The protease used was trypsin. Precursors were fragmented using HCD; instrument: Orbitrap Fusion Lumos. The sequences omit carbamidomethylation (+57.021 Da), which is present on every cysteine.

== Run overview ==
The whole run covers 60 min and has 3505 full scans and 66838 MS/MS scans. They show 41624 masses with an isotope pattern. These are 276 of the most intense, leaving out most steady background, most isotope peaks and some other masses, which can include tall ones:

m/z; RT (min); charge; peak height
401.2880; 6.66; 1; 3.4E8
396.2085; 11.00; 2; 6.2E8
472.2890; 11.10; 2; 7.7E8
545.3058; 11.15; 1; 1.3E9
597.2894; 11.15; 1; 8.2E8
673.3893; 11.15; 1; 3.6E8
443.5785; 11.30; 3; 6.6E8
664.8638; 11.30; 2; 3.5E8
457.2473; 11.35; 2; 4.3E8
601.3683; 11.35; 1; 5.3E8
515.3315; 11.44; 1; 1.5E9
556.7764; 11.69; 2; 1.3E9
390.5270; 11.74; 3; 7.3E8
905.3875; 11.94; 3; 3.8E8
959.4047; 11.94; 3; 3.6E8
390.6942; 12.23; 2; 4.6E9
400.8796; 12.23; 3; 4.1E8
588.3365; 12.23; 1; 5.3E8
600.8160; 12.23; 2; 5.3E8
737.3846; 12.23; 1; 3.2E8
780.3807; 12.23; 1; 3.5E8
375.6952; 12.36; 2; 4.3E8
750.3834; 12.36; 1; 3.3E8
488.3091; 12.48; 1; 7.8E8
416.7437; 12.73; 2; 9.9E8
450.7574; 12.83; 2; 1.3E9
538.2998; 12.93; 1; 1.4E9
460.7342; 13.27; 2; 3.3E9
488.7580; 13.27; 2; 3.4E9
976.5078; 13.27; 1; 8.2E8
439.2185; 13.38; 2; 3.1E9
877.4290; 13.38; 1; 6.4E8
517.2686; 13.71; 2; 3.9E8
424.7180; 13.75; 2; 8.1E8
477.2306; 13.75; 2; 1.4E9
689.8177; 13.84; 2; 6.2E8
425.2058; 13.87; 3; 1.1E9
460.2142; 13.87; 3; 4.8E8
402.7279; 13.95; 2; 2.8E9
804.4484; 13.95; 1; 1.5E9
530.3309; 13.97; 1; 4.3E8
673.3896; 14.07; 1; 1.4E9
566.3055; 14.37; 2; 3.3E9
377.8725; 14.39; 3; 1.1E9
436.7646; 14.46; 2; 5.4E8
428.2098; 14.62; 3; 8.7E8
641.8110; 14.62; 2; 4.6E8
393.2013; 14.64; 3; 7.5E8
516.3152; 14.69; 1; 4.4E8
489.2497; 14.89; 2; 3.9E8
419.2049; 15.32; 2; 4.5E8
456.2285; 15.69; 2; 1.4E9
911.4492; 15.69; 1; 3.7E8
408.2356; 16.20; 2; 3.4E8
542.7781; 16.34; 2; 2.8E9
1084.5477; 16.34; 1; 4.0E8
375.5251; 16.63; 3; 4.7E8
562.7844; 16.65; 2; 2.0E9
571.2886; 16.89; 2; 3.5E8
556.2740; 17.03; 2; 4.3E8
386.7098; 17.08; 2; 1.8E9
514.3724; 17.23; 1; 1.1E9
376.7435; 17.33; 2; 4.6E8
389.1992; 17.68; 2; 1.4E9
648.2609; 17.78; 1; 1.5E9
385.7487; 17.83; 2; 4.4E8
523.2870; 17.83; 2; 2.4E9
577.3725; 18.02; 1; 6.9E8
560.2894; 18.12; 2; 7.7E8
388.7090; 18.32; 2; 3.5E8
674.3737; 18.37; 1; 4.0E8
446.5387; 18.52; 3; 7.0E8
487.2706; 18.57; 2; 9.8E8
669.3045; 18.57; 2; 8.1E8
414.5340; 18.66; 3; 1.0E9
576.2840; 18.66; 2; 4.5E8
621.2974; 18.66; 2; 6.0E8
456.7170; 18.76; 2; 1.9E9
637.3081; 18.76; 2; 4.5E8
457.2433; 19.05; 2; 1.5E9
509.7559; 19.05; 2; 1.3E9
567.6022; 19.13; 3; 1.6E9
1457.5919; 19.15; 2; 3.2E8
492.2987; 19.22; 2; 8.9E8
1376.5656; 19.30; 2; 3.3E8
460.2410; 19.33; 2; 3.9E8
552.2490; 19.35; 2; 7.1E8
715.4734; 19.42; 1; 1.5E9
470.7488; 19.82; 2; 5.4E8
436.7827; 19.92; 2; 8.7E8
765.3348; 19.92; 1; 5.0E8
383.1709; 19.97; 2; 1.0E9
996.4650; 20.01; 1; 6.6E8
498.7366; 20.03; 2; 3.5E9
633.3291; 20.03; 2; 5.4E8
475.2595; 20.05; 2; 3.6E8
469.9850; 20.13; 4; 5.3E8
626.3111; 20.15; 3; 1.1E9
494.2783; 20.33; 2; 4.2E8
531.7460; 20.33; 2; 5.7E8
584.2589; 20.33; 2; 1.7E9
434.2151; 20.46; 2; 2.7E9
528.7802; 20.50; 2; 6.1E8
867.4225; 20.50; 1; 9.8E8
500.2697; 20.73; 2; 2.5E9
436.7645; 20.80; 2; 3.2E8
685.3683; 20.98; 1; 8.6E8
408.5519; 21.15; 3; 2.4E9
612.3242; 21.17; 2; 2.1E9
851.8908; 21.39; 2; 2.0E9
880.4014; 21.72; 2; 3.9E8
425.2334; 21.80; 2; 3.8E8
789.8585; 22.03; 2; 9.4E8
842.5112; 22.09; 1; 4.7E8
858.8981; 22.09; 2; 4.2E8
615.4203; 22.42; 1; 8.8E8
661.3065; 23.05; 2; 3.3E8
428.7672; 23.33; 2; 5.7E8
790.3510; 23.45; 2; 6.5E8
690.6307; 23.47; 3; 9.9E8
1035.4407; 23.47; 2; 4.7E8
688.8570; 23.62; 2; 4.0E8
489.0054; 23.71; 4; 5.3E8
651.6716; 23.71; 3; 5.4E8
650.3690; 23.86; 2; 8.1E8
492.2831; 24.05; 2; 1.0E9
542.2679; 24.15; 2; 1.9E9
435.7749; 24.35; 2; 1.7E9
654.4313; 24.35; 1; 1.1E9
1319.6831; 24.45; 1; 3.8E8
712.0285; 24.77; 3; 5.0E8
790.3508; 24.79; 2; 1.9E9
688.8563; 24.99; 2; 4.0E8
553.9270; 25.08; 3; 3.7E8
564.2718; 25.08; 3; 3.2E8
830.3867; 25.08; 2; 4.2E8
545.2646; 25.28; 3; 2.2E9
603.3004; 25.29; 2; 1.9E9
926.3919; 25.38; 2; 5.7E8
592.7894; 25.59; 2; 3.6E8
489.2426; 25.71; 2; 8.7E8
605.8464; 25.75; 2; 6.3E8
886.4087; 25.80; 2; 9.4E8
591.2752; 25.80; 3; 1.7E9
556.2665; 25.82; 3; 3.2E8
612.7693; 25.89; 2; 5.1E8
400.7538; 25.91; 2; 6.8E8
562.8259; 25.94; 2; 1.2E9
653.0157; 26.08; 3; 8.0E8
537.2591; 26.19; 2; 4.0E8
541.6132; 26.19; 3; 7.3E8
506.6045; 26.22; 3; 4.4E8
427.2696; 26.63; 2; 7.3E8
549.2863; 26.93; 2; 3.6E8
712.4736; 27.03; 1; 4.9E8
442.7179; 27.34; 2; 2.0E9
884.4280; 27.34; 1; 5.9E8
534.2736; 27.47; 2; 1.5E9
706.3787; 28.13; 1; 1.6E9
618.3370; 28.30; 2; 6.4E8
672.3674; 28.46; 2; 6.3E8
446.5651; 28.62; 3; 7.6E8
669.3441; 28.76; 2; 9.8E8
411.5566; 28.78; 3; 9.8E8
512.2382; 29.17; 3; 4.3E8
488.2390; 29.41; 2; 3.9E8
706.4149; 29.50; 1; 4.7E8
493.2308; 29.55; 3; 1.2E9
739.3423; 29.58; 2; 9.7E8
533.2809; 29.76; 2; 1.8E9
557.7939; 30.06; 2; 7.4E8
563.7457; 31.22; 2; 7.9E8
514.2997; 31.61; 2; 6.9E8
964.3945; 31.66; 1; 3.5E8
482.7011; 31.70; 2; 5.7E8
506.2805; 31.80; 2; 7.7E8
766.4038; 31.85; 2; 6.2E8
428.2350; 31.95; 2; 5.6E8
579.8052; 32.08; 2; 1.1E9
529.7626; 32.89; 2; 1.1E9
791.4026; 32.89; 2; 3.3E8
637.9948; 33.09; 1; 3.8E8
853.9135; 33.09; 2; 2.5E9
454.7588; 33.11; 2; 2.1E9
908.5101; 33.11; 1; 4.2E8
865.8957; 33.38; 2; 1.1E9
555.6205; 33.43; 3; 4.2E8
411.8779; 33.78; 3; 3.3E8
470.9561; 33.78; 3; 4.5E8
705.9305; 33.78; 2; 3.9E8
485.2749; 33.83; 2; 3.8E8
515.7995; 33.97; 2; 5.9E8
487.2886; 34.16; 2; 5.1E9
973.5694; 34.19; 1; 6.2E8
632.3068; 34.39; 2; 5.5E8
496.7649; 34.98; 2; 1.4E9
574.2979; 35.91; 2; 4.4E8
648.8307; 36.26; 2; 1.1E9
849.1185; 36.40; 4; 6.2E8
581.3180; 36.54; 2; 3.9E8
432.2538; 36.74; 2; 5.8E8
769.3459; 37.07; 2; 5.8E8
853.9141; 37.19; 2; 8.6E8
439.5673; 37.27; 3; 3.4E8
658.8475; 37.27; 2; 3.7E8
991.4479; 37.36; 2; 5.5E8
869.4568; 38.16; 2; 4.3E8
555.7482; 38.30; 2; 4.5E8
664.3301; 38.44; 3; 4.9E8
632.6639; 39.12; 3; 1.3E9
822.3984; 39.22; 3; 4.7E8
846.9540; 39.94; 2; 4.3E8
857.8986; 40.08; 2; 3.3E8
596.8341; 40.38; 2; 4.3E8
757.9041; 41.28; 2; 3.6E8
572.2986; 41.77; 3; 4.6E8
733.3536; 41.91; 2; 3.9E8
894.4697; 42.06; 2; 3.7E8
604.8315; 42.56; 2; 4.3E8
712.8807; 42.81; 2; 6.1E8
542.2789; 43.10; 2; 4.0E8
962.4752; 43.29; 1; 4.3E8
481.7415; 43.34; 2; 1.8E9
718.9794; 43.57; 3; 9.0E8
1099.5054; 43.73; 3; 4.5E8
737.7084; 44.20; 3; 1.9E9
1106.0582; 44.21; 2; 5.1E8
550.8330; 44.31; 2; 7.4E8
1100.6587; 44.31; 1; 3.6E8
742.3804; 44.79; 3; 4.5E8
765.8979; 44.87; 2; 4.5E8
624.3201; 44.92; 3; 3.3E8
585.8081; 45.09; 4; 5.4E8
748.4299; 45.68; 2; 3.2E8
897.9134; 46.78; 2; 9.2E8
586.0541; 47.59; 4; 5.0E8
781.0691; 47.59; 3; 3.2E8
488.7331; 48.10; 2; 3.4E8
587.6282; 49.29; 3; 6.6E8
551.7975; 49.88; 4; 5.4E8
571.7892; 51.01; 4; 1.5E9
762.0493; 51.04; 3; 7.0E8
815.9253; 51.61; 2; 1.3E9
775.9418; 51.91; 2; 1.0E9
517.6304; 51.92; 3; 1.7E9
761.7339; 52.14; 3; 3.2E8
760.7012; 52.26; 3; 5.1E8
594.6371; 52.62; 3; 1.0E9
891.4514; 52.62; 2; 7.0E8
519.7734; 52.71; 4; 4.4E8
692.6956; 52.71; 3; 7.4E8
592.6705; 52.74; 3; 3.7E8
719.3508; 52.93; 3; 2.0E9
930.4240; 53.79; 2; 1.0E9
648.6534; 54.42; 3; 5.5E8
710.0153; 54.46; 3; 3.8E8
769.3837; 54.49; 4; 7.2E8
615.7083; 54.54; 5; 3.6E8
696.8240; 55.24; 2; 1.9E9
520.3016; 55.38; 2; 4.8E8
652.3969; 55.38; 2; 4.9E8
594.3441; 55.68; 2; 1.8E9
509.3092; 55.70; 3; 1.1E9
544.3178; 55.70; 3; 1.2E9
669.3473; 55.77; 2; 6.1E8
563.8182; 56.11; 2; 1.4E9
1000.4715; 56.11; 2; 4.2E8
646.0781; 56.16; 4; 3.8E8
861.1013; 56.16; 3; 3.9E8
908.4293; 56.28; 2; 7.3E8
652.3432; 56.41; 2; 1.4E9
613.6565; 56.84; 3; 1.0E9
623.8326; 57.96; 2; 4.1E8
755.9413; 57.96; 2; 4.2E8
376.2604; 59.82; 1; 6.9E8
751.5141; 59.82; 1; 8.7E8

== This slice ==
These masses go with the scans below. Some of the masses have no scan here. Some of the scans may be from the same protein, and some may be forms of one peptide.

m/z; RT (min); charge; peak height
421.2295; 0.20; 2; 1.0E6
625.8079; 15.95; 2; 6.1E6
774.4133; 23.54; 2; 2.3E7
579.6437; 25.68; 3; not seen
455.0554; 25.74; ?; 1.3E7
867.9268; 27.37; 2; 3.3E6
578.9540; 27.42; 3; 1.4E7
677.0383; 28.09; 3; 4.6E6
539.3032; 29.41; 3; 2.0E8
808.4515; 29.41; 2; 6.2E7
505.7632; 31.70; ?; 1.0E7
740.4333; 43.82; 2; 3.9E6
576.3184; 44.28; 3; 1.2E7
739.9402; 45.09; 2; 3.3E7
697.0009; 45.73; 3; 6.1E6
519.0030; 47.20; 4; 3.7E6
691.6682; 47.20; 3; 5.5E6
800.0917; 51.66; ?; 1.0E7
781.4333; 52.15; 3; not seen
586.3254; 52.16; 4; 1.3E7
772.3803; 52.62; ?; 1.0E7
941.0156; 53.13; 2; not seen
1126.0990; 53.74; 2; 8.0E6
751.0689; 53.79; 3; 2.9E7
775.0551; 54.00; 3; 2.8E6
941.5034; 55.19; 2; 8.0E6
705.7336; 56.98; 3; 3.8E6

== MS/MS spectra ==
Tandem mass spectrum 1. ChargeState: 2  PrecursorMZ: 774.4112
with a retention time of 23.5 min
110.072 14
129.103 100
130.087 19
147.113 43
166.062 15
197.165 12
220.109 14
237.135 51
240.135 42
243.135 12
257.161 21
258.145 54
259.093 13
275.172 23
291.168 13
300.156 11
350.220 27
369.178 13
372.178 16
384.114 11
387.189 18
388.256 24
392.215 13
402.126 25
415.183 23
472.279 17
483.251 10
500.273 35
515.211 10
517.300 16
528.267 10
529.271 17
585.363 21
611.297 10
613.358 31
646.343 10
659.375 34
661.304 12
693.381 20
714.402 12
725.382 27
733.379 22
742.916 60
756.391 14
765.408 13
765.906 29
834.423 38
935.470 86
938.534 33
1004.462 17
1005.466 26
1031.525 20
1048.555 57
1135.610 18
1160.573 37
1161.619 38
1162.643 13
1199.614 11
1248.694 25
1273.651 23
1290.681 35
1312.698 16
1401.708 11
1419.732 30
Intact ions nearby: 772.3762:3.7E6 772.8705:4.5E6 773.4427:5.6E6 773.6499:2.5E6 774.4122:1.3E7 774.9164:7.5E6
Peak annotations:
129.103,y1-H2O
130.087,y1-NH3
147.113,y1
240.135,b2-H2O
243.135,EL internal
257.161,y2-H2O
258.145,b2
259.093,EE internal
275.172,y2
369.178,b3-H2O
372.178,EEL internal
387.189,b3
388.256,y3
472.279,a4
483.251,b4-NH3
500.273,b4
517.300,y4
585.363,a5
613.358,b5
646.343,y5
714.402,b6
733.379,y6
765.408,p-H2O^2
765.906,p-NH3^2
834.423,y7
935.470,y8
1031.525,b9
1048.555,y9
1160.573,b10
1273.651,b11
1290.681,y11
1401.708,b12
1419.732,y12
First choice: KEELLTTSEELQK (99%)

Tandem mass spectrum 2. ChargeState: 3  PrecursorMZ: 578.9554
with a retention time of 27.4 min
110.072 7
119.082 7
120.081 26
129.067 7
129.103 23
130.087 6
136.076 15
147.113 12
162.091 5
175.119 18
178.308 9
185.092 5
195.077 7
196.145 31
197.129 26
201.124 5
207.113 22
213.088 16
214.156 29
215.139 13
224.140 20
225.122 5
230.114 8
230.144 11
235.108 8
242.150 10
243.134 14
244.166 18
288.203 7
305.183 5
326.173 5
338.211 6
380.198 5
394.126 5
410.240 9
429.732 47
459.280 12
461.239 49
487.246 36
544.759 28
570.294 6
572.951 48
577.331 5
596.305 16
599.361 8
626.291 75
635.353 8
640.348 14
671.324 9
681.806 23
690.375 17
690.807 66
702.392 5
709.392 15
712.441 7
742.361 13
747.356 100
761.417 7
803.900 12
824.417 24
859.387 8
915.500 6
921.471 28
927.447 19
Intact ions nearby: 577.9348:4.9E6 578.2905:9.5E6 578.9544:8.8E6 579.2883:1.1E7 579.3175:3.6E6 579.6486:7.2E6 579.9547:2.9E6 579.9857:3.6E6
Peak annotations:
136.076,Imm-Y
175.119,y1
214.156,a2
215.139,LE-CO internal
224.140,b2-H2O
225.122,b2-NH3
230.144,y3^2
242.150,b2
243.134,LE internal
338.211,b3-NH3
380.198,y6^2
394.126,YDD internal
429.732,y7^2
459.280,y3
487.246,y8^2
544.759,y9^2
572.951,p-H2O^3
626.291,y10^2
671.324,y5-NH3
681.806,y11-H2O^2
690.807,y11^2
742.361,y6-NH3
747.356,y12^2
803.900,y13^2
859.387,b7-H2O
First choice: QLLEYDDVANDQRR (99%)

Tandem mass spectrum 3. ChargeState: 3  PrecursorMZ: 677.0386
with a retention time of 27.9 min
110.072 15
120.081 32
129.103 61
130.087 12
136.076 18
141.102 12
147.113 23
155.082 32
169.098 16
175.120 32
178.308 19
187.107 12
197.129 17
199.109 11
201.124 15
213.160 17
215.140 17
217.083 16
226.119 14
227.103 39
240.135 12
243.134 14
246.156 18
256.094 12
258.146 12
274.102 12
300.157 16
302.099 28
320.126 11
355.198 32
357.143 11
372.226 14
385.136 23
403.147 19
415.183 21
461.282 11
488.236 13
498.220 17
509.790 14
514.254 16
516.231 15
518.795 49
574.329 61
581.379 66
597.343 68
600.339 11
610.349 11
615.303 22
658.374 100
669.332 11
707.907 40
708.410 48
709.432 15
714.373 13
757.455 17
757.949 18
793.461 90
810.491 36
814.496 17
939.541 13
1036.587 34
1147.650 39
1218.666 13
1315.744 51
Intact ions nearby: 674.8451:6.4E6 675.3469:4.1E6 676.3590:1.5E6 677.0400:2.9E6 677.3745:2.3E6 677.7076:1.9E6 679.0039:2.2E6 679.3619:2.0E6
Peak annotations:
129.103,y1-H2O
130.087,y1-NH3
141.102,PA-CO internal
147.113,y1
155.082,GP internal
169.098,PA internal
197.129,VP internal
199.109,PE-CO internal
201.124,y2-NH3
213.160,LV internal
215.140,EL-CO internal
217.083,b2
226.119,PQ internal
227.103,PE internal
240.135,EK-H2O internal
243.134,EL internal
256.094,b3-H2O
258.146,EK internal
274.102,b3
300.157,GEL internal
302.099,N[+0.9840]GE internal
355.198,y4-NH3
372.226,y4
385.136,b4-H2O
403.147,b4
415.183,N[+0.9840]GEL internal
461.282,y9^2
488.236,a5
498.220,b5-H2O
516.231,b5
574.329,y11^2
597.343,y6
615.303,b6
658.374,y13^2
707.907,y14^2
708.410,y14^2 isotope
714.373,b7
793.461,y8
1147.650,y11
1315.744,y13
First choice: TN[+0.9840]GELVVPAPEKPVPQGPAK (98%)

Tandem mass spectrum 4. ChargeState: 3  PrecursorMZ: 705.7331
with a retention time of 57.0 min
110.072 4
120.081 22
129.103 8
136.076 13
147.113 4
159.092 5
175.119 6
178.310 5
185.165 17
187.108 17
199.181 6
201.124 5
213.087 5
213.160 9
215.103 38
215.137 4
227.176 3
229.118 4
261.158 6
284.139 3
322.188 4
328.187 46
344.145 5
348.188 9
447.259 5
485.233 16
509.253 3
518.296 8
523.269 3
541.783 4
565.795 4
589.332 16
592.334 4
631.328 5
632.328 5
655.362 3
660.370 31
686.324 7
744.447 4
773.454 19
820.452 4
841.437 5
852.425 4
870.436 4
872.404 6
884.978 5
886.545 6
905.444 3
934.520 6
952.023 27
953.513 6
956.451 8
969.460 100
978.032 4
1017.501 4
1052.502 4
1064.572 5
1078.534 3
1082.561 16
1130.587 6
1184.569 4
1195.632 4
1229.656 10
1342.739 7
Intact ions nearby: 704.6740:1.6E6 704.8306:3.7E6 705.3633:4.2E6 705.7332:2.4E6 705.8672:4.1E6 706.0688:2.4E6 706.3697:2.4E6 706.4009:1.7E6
Peak annotations:
120.081,Imm-F
129.103,y1-H2O
147.113,y1
185.165,a2
187.108,y2-NH3
213.160,b2
261.158,y3
348.188,y4
447.259,y5
518.296,y6
589.332,y7
660.370,y8
773.454,y9
886.545,y10
952.023,y19^2
1064.572,b10-H2O
1229.656,b11
1342.739,b12
First choice: VLPDRIETGTFLIAAAVSGGK (99%)
Likely interfering peptide: DVLLPWYNAYR, 2+, precursor 705.37. Ions: y1 175.119, b2 215.103, b3 328.187, y5 686.324, y6 872.404, y7 969.460, y9 1195.632

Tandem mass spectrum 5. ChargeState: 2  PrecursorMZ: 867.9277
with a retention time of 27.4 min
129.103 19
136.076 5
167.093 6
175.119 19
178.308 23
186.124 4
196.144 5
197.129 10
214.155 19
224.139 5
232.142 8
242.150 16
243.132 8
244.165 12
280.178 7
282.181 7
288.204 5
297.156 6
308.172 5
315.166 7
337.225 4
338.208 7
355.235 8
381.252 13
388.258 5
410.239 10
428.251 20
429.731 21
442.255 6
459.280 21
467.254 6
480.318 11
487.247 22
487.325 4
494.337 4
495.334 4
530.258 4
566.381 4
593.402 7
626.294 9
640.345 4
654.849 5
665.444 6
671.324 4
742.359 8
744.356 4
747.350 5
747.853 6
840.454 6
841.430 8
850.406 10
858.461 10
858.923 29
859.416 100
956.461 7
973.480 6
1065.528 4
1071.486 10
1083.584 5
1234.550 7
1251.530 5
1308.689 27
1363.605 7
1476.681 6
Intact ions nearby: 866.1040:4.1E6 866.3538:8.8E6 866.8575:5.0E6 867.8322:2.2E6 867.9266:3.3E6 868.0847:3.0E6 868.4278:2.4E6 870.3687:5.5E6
Same neutral mass as scan 2, at another charge and at about the same time. Recurring here: scan 2's b2, y1, y3, y7^2, y8^2, y10^2 and y12^2.
Peak annotations:
136.076,Imm-Y
175.119,y1
214.155,a2
224.139,b2-H2O
242.150,b2
337.225,b3-H2O
338.208,b3-NH3
355.235,b3
429.731,y7^2
442.255,y3-NH3
459.280,y3
467.254,b4-NH3
487.247,y8^2
626.294,y10^2
671.324,y5-NH3
742.359,y6-NH3
744.356,b6-H2O
747.350,y12^2
747.853,y12^2 isotope
840.454,y7-H2O
841.430,y7-NH3
858.461,y7
858.923,p-H2O^2
859.416,p-NH3^2
956.461,y8-NH3
973.480,y8
1071.486,y9-NH3
1234.550,y10-NH3
1363.605,y11-NH3
1476.681,y12-NH3
First choice: QLLEYDDVANDQRR (99%)

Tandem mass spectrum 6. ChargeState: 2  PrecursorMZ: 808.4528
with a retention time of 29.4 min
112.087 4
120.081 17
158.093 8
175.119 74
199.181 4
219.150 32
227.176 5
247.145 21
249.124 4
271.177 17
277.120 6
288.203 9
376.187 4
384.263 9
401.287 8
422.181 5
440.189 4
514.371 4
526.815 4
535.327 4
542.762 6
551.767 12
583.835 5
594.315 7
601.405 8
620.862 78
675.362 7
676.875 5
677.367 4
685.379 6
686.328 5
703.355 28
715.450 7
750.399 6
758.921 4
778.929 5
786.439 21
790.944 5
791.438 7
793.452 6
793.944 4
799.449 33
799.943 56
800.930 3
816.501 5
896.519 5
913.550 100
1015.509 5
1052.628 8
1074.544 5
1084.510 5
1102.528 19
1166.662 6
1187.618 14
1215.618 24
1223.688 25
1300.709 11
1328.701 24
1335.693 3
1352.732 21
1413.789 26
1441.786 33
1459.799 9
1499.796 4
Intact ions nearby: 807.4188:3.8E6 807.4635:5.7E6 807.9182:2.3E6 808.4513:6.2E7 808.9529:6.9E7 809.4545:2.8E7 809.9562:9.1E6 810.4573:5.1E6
Peak annotations:
112.087,Imm-R-NH3
120.081,Imm-F
158.093,y1-NH3
175.119,y1
199.181,IL-CO internal
219.150,a2
227.176,IL internal
247.145,b2
249.124,FE-CO internal
271.177,y2-NH3
277.120,FE internal
288.203,y2
376.187,b3
384.263,y3-NH3
401.287,y3
514.371,y4
526.815,y9-NH3^2
535.327,y9^2
542.762,b10-H2O^2
551.767,b10^2
583.835,y10-NH3^2
601.405,y5
620.862,y11^2
675.362,a6
676.875,y12-NH3^2
685.379,y12^2
686.328,b6-NH3
703.355,b6
715.450,y6
750.399,y13-NH3^2
758.921,y13^2
799.449,p-H2O^2
799.943,p-NH3^2
816.501,y7
896.519,y8-NH3
913.550,y8
1015.509,b9
1052.628,y9-NH3
1084.510,b10-H2O
1102.528,b10
1166.662,y10-NH3
1187.618,a11
1215.618,b11
1223.688,y11-NH3
1300.709,a12
1328.701,b12
1352.732,y12-NH3
1413.789,a13
1441.786,b13
1499.796,y13-NH3
First choice: VFEGNRPTNSILLR (99%)

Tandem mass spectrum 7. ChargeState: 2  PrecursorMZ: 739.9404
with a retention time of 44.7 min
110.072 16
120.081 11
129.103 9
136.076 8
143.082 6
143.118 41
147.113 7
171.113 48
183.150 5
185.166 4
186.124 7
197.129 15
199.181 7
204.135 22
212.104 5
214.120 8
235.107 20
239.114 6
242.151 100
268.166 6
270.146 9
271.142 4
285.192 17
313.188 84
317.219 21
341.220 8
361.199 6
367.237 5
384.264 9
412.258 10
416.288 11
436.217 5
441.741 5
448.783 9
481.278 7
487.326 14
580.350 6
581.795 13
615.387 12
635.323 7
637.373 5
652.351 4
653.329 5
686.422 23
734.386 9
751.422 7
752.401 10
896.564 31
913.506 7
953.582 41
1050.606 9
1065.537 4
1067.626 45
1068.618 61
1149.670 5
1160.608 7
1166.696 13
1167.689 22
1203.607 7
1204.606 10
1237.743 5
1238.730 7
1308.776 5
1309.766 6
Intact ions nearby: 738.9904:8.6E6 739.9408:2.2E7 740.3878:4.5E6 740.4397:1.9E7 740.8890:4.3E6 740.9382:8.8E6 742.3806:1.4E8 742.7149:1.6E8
Peak annotations:
129.103,y1-H2O
143.082,AA internal
143.118,a2
147.113,y1
171.113,b2
186.124,y2-H2O
204.135,y2
214.120,VN internal
242.151,b3
268.166,GPI internal
271.142,VNG internal
285.192,a4
313.188,b4
317.219,y3
341.220,VAAV internal
384.264,a5
412.258,b5
416.288,y4
448.783,y9^2
481.278,PIAQA internal
487.326,y5
580.350,PIAQAV internal
615.387,y6
686.422,y7
896.564,y9
953.582,y10
1050.606,y11-NH3
1067.626,y11
1149.670,y12-NH3
1166.696,y12
1237.743,y13
1308.776,y14
First choice: AVAAVNGPIAQAVLGK (99%)

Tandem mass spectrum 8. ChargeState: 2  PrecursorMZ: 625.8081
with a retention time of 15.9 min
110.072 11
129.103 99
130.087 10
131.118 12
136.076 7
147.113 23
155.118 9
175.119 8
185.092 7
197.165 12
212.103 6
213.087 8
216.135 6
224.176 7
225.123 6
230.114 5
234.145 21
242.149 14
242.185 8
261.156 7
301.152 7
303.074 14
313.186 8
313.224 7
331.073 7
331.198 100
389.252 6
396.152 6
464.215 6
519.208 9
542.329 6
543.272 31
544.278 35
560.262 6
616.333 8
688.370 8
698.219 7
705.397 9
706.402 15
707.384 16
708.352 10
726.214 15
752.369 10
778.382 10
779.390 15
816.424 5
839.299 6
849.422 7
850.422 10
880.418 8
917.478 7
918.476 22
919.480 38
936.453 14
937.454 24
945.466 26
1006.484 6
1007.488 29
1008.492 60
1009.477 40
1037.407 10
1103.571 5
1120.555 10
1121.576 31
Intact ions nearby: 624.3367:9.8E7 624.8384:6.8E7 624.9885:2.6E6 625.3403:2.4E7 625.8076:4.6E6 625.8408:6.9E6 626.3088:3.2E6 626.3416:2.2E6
Peak annotations:
175.119,y1
225.123,b2-NH3
242.149,b2
389.252,y3
560.262,y9-H2O^2
688.370,y6-CH4SO
752.369,y6
816.424,y7-CH4SO
880.418,y7
945.466,y8-CH4SO
1009.477,y8
First choice: LQEQTM[+15.9949]DTLR (90%)
Likely interfering peptide: KLASAAYPDPSK, 2+, precursor 624.33. Ions: y1 147.113, y2 234.145, b2 242.185, b3 313.224, y3 331.198, b6 542.329, b7 705.397, b9 917.478, y10 1006.484

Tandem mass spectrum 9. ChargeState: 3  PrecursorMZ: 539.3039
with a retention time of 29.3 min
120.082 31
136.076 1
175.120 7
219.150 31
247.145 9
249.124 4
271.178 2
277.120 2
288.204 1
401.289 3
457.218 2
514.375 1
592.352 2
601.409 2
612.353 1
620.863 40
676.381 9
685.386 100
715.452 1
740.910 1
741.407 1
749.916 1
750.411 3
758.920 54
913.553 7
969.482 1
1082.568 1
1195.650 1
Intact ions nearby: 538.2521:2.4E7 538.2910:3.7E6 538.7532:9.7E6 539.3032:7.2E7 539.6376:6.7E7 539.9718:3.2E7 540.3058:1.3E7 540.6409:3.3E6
The same neutral mass as scan 6, in a different charge state and at about the same time. Shared peaks include that scan's y3, y4, y5, y6, y8, y11^2, y12^2 and y13^2.
Peak annotations:
120.082,Imm-F
175.120,y1
219.150,a2
247.145,b2
249.124,FE-CO internal
271.178,y2-NH3
277.120,FE internal
288.204,y2
401.289,y3
457.218,EGNR internal
514.375,y4
592.352,y10^2
601.409,y5
612.353,y11-NH3^2
620.863,y11^2
676.381,y12-H2O^2
685.386,y12^2
715.452,y6
749.916,y13-H2O^2
750.411,y13-NH3^2
758.920,y13^2
913.553,y8
First choice: VFEGNRPTNSILLR (99%)

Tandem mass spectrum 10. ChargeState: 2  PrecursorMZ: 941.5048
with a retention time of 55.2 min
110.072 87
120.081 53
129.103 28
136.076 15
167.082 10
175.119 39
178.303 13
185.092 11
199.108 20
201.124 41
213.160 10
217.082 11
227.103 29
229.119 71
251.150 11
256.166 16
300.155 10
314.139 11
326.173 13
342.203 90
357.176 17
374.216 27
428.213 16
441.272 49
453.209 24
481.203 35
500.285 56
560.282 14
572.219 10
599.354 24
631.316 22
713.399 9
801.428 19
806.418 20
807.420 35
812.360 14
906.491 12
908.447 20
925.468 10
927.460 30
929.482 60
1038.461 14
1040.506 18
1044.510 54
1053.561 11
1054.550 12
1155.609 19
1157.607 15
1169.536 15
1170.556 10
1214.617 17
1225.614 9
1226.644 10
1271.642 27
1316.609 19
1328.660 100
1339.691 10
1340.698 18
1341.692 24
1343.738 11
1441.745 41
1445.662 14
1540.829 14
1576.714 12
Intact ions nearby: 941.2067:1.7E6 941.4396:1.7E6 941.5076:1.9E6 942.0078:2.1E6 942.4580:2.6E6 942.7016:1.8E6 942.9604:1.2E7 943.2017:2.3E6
Peak annotations:
175.119,y1
201.124,a2
213.160,IV internal
229.119,b2
256.166,IAA internal
342.203,b3
357.176,IN[+0.9840]GA internal
374.216,y4
441.272,b4
560.282,y6
631.316,y7
801.428,y9
929.482,y11
1044.510,y12
1157.607,y13
1214.617,y14
1271.642,y15
1328.660,y16
1441.745,y17
1540.829,y18
First choice: DLIVIGGGIN[+0.9840]GAGIAADAAGR (99%)

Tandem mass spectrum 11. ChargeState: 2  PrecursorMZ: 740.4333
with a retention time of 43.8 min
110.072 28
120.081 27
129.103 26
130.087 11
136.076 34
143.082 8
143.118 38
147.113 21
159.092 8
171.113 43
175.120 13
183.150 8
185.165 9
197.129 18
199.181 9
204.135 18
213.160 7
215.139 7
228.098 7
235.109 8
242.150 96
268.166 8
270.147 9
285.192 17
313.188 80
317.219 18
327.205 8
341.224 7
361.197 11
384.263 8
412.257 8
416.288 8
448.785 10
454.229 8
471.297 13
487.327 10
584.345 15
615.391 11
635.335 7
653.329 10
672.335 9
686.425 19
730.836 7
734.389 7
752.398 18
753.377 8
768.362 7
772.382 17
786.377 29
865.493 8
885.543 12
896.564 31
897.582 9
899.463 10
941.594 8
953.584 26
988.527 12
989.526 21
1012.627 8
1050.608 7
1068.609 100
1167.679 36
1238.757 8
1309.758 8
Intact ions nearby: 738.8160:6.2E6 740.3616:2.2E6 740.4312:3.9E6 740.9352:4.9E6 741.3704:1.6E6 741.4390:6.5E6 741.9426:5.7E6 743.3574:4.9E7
Compared with scan 7, the neutral mass is about 0.99 Da heavier. The peaks in common include scan 7's y3, y4, y5, y6, y7, y9, y9^2 and y10. Moved by the same mass: scan 7's y11 to 1068.609, y12 to 1167.679, y14 to 1309.758.
Peak annotations:
129.103,y1-H2O
130.087,y1-NH3
143.082,AA internal
143.118,a2
147.113,y1
171.113,b2
185.165,VL-CO internal
204.135,y2
213.160,VL internal
242.150,b3
268.166,GPI internal
285.192,a4
313.188,b4
317.219,y3
384.263,a5
412.257,b5
416.288,y4
448.785,y9^2
487.327,y5
584.345,y12^2
615.391,y6
686.425,y7
865.493,b10
896.564,y9
953.584,y10
1068.609,y11
1167.679,y12
1309.758,y14
First choice: AVAAVN[+0.9840]GPIAQAVLGK (99%)

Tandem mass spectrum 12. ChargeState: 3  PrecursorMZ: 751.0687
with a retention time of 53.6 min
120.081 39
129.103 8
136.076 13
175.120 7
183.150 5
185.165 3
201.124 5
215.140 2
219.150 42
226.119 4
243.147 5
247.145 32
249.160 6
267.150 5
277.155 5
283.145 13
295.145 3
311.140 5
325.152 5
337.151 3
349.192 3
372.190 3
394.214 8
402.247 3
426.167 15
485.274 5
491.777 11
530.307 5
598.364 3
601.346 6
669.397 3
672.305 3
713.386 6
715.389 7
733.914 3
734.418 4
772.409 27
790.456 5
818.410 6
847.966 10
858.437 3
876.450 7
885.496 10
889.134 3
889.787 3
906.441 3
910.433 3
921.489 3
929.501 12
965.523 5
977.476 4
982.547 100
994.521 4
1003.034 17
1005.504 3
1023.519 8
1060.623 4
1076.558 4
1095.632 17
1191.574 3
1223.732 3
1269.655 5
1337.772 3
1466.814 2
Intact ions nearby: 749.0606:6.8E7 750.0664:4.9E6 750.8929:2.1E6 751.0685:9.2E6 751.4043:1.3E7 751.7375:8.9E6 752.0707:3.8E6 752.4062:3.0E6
Peak annotations:
120.081,Imm-F
136.076,Imm-Y
175.120,y1
219.150,a2
243.147,NK internal
247.145,b2
267.150,FF-CO internal
283.145,FY-CO internal
295.145,FF internal
311.140,FY internal
372.190,ENK internal
394.214,b3
402.247,y3
426.167,FYD internal
485.274,IENK internal
491.777,y9^2
530.307,y4
601.346,y5
672.305,b5
715.389,y6
733.914,y13^2
734.418,y13^2 isotope
772.409,y7
790.456,y14^2
847.966,y15^2
885.496,y8
929.501,y16^2
965.523,y9-NH3
982.547,y9
994.521,y17-NH3^2
1003.034,y17^2
1076.558,y18^2
1095.632,y10
1223.732,y11
1269.655,b10
1337.772,y12
1466.814,y13
First choice: VFFYDIENKLPLGNAQQVR (99%)

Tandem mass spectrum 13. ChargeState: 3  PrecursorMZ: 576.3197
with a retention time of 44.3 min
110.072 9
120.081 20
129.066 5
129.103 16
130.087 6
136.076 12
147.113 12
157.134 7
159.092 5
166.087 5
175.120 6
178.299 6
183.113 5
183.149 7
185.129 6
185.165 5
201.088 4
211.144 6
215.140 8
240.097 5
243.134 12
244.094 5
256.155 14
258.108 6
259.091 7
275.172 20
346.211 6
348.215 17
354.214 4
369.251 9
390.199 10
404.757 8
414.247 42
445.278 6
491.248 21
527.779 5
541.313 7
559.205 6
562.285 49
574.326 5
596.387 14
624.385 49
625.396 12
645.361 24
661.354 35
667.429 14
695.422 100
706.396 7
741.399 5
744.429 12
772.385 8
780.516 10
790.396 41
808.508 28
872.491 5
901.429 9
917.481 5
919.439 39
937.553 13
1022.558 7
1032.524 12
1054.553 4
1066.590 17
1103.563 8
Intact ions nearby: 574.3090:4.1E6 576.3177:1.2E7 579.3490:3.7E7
Peak annotations:
129.066,GA internal
129.103,y1-H2O
130.087,y1-NH3
147.113,y1
157.134,IA-CO internal
183.149,LP-CO internal
185.129,IA internal
211.144,LP internal
215.140,LE-CO internal
243.134,LE internal
244.094,DGA internal
256.155,b5^2
275.172,y3
348.215,b7^2
390.199,y4
404.757,b8^2
414.247,b4
491.248,y5
562.285,y6
574.326,b11-H2O^2
596.387,a6
624.385,b6
661.354,y7
667.429,a7
695.422,b7
772.385,y8-H2O
780.516,a8
790.396,y8
808.508,b8
901.429,y9-H2O
919.439,y9
937.553,b9
1032.524,y10
1066.590,b10
1103.563,y11
First choice: RGSLPIALEEVATDGAK (99%)

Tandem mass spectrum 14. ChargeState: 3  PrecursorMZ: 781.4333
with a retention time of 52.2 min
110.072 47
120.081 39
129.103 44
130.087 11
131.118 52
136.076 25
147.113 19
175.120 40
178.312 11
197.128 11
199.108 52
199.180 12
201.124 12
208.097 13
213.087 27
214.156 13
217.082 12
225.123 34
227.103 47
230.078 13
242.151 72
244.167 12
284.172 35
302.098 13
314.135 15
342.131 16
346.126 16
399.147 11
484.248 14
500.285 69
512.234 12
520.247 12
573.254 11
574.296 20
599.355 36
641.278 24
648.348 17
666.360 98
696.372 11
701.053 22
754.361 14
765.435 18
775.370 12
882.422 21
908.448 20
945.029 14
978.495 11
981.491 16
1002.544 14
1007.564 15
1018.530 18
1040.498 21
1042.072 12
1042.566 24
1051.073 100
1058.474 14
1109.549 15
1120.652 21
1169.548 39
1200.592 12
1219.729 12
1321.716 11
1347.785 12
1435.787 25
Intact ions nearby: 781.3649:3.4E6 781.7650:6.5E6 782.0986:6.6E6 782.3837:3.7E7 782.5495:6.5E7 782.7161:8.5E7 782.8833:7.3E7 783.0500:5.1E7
Peak annotations:
110.072,Imm-H
129.103,y1-H2O
130.087,y1-NH3
147.113,y1
214.156,a2
225.123,b2-NH3
242.151,b2
284.172,y2
302.098,DEG internal
342.131,PDE internal
512.234,PDEGI internal
641.278,PDEGIE internal
648.348,y6-H2O
666.360,y6
701.053,y19^3
765.435,y7
882.422,b8
945.029,y17^2
1002.544,y18^2
1007.564,y9
1042.072,y19-H2O^2
1042.566,y19-NH3^2
1051.073,y19^2
1120.652,y10
1219.729,y11
1347.785,y12
First choice: LQPDEGIEIQVLNKVPGLDHK (99%)

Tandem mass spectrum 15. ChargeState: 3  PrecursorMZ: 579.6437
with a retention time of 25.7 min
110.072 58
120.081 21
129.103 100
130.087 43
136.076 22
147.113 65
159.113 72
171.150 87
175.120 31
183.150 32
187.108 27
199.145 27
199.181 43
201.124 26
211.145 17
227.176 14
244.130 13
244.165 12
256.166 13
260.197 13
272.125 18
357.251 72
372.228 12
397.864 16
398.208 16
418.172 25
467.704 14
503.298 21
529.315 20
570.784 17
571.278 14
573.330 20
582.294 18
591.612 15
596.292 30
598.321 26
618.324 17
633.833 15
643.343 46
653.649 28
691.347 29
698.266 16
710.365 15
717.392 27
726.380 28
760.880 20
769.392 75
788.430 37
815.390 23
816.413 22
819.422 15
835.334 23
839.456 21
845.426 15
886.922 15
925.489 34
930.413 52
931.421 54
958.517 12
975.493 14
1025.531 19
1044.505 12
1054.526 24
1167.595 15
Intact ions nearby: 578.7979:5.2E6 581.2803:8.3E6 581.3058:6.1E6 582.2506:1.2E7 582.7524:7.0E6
Peak annotations:
110.072,Imm-H
171.150,a2
175.120,y1
199.145,b2
256.166,b3
272.125,GVD internal
503.298,y4
618.324,y5
633.833,y11^2
691.347,y12^2
717.392,y6
760.880,y14-NH3^2
769.392,y14^2
788.430,y7
925.489,y8
1167.595,y10
First choice: VVGVDVNQHAVDTINR selected as M+1 (99%)

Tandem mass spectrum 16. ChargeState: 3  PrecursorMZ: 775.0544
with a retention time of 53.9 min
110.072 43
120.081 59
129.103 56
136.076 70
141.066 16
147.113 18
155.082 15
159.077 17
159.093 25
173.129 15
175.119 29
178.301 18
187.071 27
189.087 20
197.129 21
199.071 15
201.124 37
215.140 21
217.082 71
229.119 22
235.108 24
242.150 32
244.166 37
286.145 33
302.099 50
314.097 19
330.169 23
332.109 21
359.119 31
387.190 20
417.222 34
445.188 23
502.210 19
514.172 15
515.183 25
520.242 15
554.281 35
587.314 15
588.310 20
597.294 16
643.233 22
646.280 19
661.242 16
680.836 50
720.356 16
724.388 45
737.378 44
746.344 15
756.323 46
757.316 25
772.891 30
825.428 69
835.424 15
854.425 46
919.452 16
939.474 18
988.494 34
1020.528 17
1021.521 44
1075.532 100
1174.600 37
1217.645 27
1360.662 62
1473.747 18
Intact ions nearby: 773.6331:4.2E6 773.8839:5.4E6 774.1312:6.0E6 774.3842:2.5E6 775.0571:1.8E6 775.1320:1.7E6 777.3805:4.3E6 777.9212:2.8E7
Peak annotations:
110.072,Imm-H
136.076,Imm-Y
141.066,TG-H2O internal
159.077,TG internal
175.119,y1
187.071,GE internal
189.087,a2
199.071,b2-H2O
201.124,DL-CO internal
217.082,b2
229.119,DL internal
235.108,YA internal
242.150,AIG internal
330.169,b3
417.222,y4
445.188,b4
502.210,b5
554.281,y5
597.294,b6-H2O
680.836,y13^2
724.388,y7
737.378,y14^2
772.891,y15^2
825.428,y8
854.425,y16^2
939.474,y18^2
988.494,y9
1075.532,y10
1174.600,y11
1360.662,y13
1473.747,y14
First choice: TDLDGLYAIGEVSYTGLHGANR selected as M+1 (99%)

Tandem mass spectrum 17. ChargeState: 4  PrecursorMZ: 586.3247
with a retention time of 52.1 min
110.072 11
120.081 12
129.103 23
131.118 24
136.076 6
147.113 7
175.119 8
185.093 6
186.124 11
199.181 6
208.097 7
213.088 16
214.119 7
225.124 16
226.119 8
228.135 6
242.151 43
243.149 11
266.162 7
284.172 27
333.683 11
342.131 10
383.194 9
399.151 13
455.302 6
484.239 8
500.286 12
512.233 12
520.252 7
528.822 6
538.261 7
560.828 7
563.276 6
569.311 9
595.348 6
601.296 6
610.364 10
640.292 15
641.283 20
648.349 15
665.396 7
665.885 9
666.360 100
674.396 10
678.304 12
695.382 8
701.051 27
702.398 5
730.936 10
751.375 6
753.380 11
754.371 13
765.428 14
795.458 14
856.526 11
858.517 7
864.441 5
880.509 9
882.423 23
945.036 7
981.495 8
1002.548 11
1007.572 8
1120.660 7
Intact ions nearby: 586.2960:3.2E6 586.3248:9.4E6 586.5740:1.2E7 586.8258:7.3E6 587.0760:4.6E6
The same neutral mass as scan 14, at another charge and at about the same time. Shared peaks include scan 14's y2, y6, y7, y9, y10, y17^2, y18^2 and y19^3.
Peak annotations:
110.072,Imm-H
129.103,y1-H2O
147.113,y1
185.093,PD-CO internal
213.088,PD internal
225.124,b2-NH3
226.119,QP internal
228.135,QV internal
242.151,b2
266.162,y2-H2O
284.172,y2
333.683,y6^2
342.131,PDE internal
383.194,PGLD internal
399.151,PDEG internal
455.302,VLNK internal
520.252,PGLDH internal
560.828,y10^2
569.311,y5
610.364,y11^2
640.292,b6
641.283,PDEGIE internal
648.349,y6-H2O
665.885,y12-NH3^2
666.360,y6
674.396,y12^2
701.051,y19^3
730.936,y13^2
753.380,b7
765.428,y7
795.458,y14^2
880.509,y16^2
882.423,b8
945.036,y17^2
1002.548,y18^2
1007.572,y9
1120.660,y10
First choice: LQPDEGIEIQVLNKVPGLDHK (99%)

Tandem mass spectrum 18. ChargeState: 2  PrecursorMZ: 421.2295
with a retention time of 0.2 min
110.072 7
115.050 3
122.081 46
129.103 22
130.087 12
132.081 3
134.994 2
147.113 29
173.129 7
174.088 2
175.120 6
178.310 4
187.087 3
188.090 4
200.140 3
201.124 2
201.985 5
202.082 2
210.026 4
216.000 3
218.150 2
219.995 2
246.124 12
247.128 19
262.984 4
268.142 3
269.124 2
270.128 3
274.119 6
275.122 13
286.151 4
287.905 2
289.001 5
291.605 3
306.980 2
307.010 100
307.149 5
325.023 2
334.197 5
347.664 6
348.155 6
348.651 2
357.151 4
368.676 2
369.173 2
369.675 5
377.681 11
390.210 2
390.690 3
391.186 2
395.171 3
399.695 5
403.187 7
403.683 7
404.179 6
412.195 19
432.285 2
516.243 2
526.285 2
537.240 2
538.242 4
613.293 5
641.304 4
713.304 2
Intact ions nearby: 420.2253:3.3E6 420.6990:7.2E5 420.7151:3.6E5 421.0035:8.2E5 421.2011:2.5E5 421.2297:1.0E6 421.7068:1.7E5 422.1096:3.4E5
Peak annotations:
110.072,Imm-H
129.103,y1-H2O
130.087,y1-NH3
147.113,y1
174.088,a2
200.140,y2-H2O
201.124,y2-NH3
202.082,b2
218.150,y2
432.285,y4
First choice: NSAHTLAK (90%)

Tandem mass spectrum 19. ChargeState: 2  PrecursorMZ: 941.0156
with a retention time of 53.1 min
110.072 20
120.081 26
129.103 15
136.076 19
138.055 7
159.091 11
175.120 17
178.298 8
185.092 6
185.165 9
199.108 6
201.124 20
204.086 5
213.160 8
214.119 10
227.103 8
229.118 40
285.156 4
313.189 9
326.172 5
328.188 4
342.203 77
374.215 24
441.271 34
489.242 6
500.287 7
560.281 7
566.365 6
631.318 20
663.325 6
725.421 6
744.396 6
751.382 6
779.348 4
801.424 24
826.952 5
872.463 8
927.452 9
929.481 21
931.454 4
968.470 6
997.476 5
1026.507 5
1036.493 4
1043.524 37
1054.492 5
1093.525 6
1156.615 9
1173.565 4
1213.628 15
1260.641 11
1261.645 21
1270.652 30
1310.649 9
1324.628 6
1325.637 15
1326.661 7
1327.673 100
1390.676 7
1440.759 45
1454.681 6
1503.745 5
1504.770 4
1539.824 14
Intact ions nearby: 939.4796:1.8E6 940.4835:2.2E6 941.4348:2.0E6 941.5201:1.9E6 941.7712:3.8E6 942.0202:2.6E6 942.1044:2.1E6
Relative to scan 10, the neutral mass is about 0.98 Da lighter. The peaks in common include scan 10's b3, b4, y1, y4, y6, y7, y9 and y11. Shifted by that mass: scan 10's y12 to 1043.524, y13 to 1156.615, y14 to 1213.628, y15 to 1270.652, y16 to 1327.673.
Peak annotations:
175.120,y1
185.165,IV-CO internal
201.124,a2
213.160,IV internal
229.118,b2
285.156,GIN internal
313.189,AGIA internal
342.203,b3
374.215,y4
441.271,b4
489.242,y5
560.281,y6
631.318,y7
725.421,b8
744.396,y8
801.424,y9
826.952,y19^2
872.463,y10
929.481,y11
1026.507,y12-NH3
1043.524,y12
1156.615,y13
1213.628,y14
1270.652,y15
1310.649,y16-NH3
1327.673,y16
1440.759,y17
1539.824,y18
First choice: DLIVIGGGINGAGIAADAAGR (99%)

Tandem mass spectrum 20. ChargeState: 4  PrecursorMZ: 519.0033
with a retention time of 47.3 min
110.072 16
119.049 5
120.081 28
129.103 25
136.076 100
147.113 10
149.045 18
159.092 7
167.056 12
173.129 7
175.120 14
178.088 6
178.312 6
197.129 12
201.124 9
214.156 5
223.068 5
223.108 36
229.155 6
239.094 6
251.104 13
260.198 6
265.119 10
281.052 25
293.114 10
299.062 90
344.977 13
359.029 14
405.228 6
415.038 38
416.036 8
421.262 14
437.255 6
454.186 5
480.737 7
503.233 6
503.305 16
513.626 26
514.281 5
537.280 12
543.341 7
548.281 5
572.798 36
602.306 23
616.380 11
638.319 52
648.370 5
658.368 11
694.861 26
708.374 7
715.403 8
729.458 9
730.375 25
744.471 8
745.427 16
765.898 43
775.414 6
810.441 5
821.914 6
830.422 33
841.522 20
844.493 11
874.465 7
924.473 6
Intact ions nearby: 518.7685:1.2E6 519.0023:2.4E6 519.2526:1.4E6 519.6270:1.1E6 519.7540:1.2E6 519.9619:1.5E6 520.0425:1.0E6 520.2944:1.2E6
Peak annotations:
110.072,Imm-H
136.076,Imm-Y
175.120,y1
223.108,a2
251.104,b2
265.119,YE-CO internal
293.114,YE internal
437.255,y3
480.737,y7^2
537.280,y8^2
572.798,y9^2
638.319,y10^2
694.861,y11^2
730.375,y12^2
765.898,y13^2
821.914,y14-NH3^2
830.422,y14^2
First choice: YSYEAALMALHDRDVYR (99%)

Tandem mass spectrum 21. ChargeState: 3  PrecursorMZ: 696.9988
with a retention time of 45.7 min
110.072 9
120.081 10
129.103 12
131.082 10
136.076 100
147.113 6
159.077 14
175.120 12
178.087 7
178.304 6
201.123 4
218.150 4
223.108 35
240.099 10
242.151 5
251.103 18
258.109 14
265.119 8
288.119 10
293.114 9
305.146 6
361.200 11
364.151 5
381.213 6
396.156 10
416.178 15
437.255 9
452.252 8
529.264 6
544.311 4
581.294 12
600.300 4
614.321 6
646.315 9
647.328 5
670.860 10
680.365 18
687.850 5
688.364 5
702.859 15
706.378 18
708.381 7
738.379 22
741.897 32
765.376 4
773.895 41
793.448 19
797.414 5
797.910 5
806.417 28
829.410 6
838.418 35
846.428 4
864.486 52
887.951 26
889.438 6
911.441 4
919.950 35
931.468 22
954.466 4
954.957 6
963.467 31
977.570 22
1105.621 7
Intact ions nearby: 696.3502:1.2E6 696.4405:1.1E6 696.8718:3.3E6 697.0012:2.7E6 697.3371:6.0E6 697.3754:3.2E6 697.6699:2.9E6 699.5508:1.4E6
Compared with scan 20, the neutral mass is about 15.99 Da heavier. Shared peaks include that scan's b2, y1 and y3. Moved by the same mass, divided by the ion's charge: scan 20's y10^2 to 646.315, y11^2 to 702.859, y12^2 to 738.379, y13^2 to 773.895, y14^2 to 838.418.
Peak annotations:
110.072,Imm-H
136.076,Imm-Y
175.120,y1
223.108,a2
251.103,b2
265.119,YE-CO internal
293.114,YE internal
364.151,YEA internal
396.156,b3-H2O
437.255,y3
614.321,y10-CH4SO^2
646.315,y10^2
670.860,y11-CH4SO^2
702.859,y11^2
706.378,y12-CH4SO^2
708.381,y5
738.379,y12^2
741.897,y13-CH4SO^2
773.895,y13^2
806.417,y14-CH4SO^2
829.410,y14-H2O^2
838.418,y14^2
887.951,y15-CH4SO^2
911.441,y15-NH3^2
919.950,y15^2
931.468,y16-CH4SO^2
954.466,y16-H2O^2
954.957,y16-NH3^2
963.467,y16^2
First choice: YSYEAALM[+15.9949]ALHDRDVYR (99%)

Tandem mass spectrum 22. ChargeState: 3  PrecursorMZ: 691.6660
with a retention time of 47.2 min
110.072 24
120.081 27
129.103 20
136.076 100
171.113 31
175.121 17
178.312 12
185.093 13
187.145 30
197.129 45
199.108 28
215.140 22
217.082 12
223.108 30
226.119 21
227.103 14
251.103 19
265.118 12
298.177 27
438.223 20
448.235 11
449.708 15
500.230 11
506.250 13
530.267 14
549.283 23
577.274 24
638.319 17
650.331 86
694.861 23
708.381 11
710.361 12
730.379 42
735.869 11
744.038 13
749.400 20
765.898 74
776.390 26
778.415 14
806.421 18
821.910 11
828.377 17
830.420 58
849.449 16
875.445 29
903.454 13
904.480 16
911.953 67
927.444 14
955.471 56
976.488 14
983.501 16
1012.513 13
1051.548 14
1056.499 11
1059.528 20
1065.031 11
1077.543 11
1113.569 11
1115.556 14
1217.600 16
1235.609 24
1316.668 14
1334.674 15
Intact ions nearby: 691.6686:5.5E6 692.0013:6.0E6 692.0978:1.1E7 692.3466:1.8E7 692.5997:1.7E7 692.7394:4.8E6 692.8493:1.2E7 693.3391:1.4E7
Same neutral mass as scan 20, at another charge and at about the same time. Recurring here: that scan's b2, y1, y10^2, y11^2, y12^2, y13^2 and y14^2.
Peak annotations:
110.072,Imm-H
136.076,Imm-Y
175.121,y1
223.108,a2
251.103,b2
638.319,y10^2
694.861,y11^2
708.381,y5
730.379,y12^2
765.898,y13^2
821.910,y14-NH3^2
830.420,y14^2
911.953,y15^2
955.471,y16^2
First choice: YSYEAALMALHDRDVYR (99%)

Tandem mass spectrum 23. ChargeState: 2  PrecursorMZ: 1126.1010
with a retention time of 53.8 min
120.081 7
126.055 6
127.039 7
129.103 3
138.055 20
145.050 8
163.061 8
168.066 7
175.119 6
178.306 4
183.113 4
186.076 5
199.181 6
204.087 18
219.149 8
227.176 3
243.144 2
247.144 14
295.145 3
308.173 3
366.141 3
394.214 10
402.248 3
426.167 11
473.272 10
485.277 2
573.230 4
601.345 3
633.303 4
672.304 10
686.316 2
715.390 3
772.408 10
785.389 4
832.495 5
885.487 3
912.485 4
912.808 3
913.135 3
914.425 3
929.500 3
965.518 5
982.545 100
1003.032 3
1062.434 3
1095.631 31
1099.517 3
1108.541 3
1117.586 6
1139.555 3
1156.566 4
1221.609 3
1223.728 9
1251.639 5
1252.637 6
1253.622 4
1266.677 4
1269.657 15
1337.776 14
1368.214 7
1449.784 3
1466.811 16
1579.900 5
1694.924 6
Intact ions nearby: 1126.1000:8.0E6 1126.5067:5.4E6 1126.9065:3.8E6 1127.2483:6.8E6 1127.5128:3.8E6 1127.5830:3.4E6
The same neutral mass as scan 12, at another charge and at about the same time. Shared peaks include scan 12's y8, y9, y10, y11, y12, y13, y16^2 and y17^2.
Peak annotations:
120.081,Imm-F
175.119,y1
219.149,a2
243.144,NK internal
247.144,b2
295.145,FF internal
394.214,b3
402.248,y3
426.167,FYD internal
485.277,IENK internal
601.345,y5
672.304,b5
715.390,y6
772.408,y7
785.389,b6
885.487,y8
914.425,b7
929.500,y16^2
965.518,y9-NH3
982.545,y9
1003.032,y17^2
1095.631,y10
1117.586,p-NH3^2
1139.555,b9-NH3
1156.566,b9
1223.728,y11
1251.639,b10-H2O
1252.637,b10-NH3
1269.657,b10
1337.776,y12
1449.784,y13-NH3
1466.811,y13
1579.900,y14
1694.924,y15
First choice: VFFYDIENKLPLGNAQQVR (99%)

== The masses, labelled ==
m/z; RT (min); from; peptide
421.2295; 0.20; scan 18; NSAHTLAK
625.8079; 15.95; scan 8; LQEQTM[+15.9949]DTLR
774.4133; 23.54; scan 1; KEELLTTSEELQK
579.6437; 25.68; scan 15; VVGVDVNQHAVDTINR selected as M+1
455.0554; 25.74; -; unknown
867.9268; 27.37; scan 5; QLLEYDDVANDQRR
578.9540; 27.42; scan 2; QLLEYDDVANDQRR
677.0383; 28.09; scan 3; TN[+0.9840]GELVVPAPEKPVPQGPAK
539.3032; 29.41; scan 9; VFEGNRPTNSILLR
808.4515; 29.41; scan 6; VFEGNRPTNSILLR
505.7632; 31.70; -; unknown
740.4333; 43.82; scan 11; AVAAVN[+0.9840]GPIAQAVLGK
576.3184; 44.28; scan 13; RGSLPIALEEVATDGAK
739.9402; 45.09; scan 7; AVAAVNGPIAQAVLGK
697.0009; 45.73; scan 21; YSYEAALM[+15.9949]ALHDRDVYR
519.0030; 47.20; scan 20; YSYEAALMALHDRDVYR
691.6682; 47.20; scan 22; YSYEAALMALHDRDVYR
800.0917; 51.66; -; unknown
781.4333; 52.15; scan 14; LQPDEGIEIQVLNKVPGLDHK
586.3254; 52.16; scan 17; LQPDEGIEIQVLNKVPGLDHK
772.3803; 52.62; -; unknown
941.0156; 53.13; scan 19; DLIVIGGGINGAGIAADAAGR
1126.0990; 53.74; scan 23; VFFYDIENKLPLGNAQQVR
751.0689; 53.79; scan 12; VFFYDIENKLPLGNAQQVR
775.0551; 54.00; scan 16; TDLDGLYAIGEVSYTGLHGANR selected as M+1
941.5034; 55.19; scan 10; DLIVIGGGIN[+0.9840]GAGIAADAAGR
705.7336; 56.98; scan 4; VLPDRIETGTFLIAAAVSGGK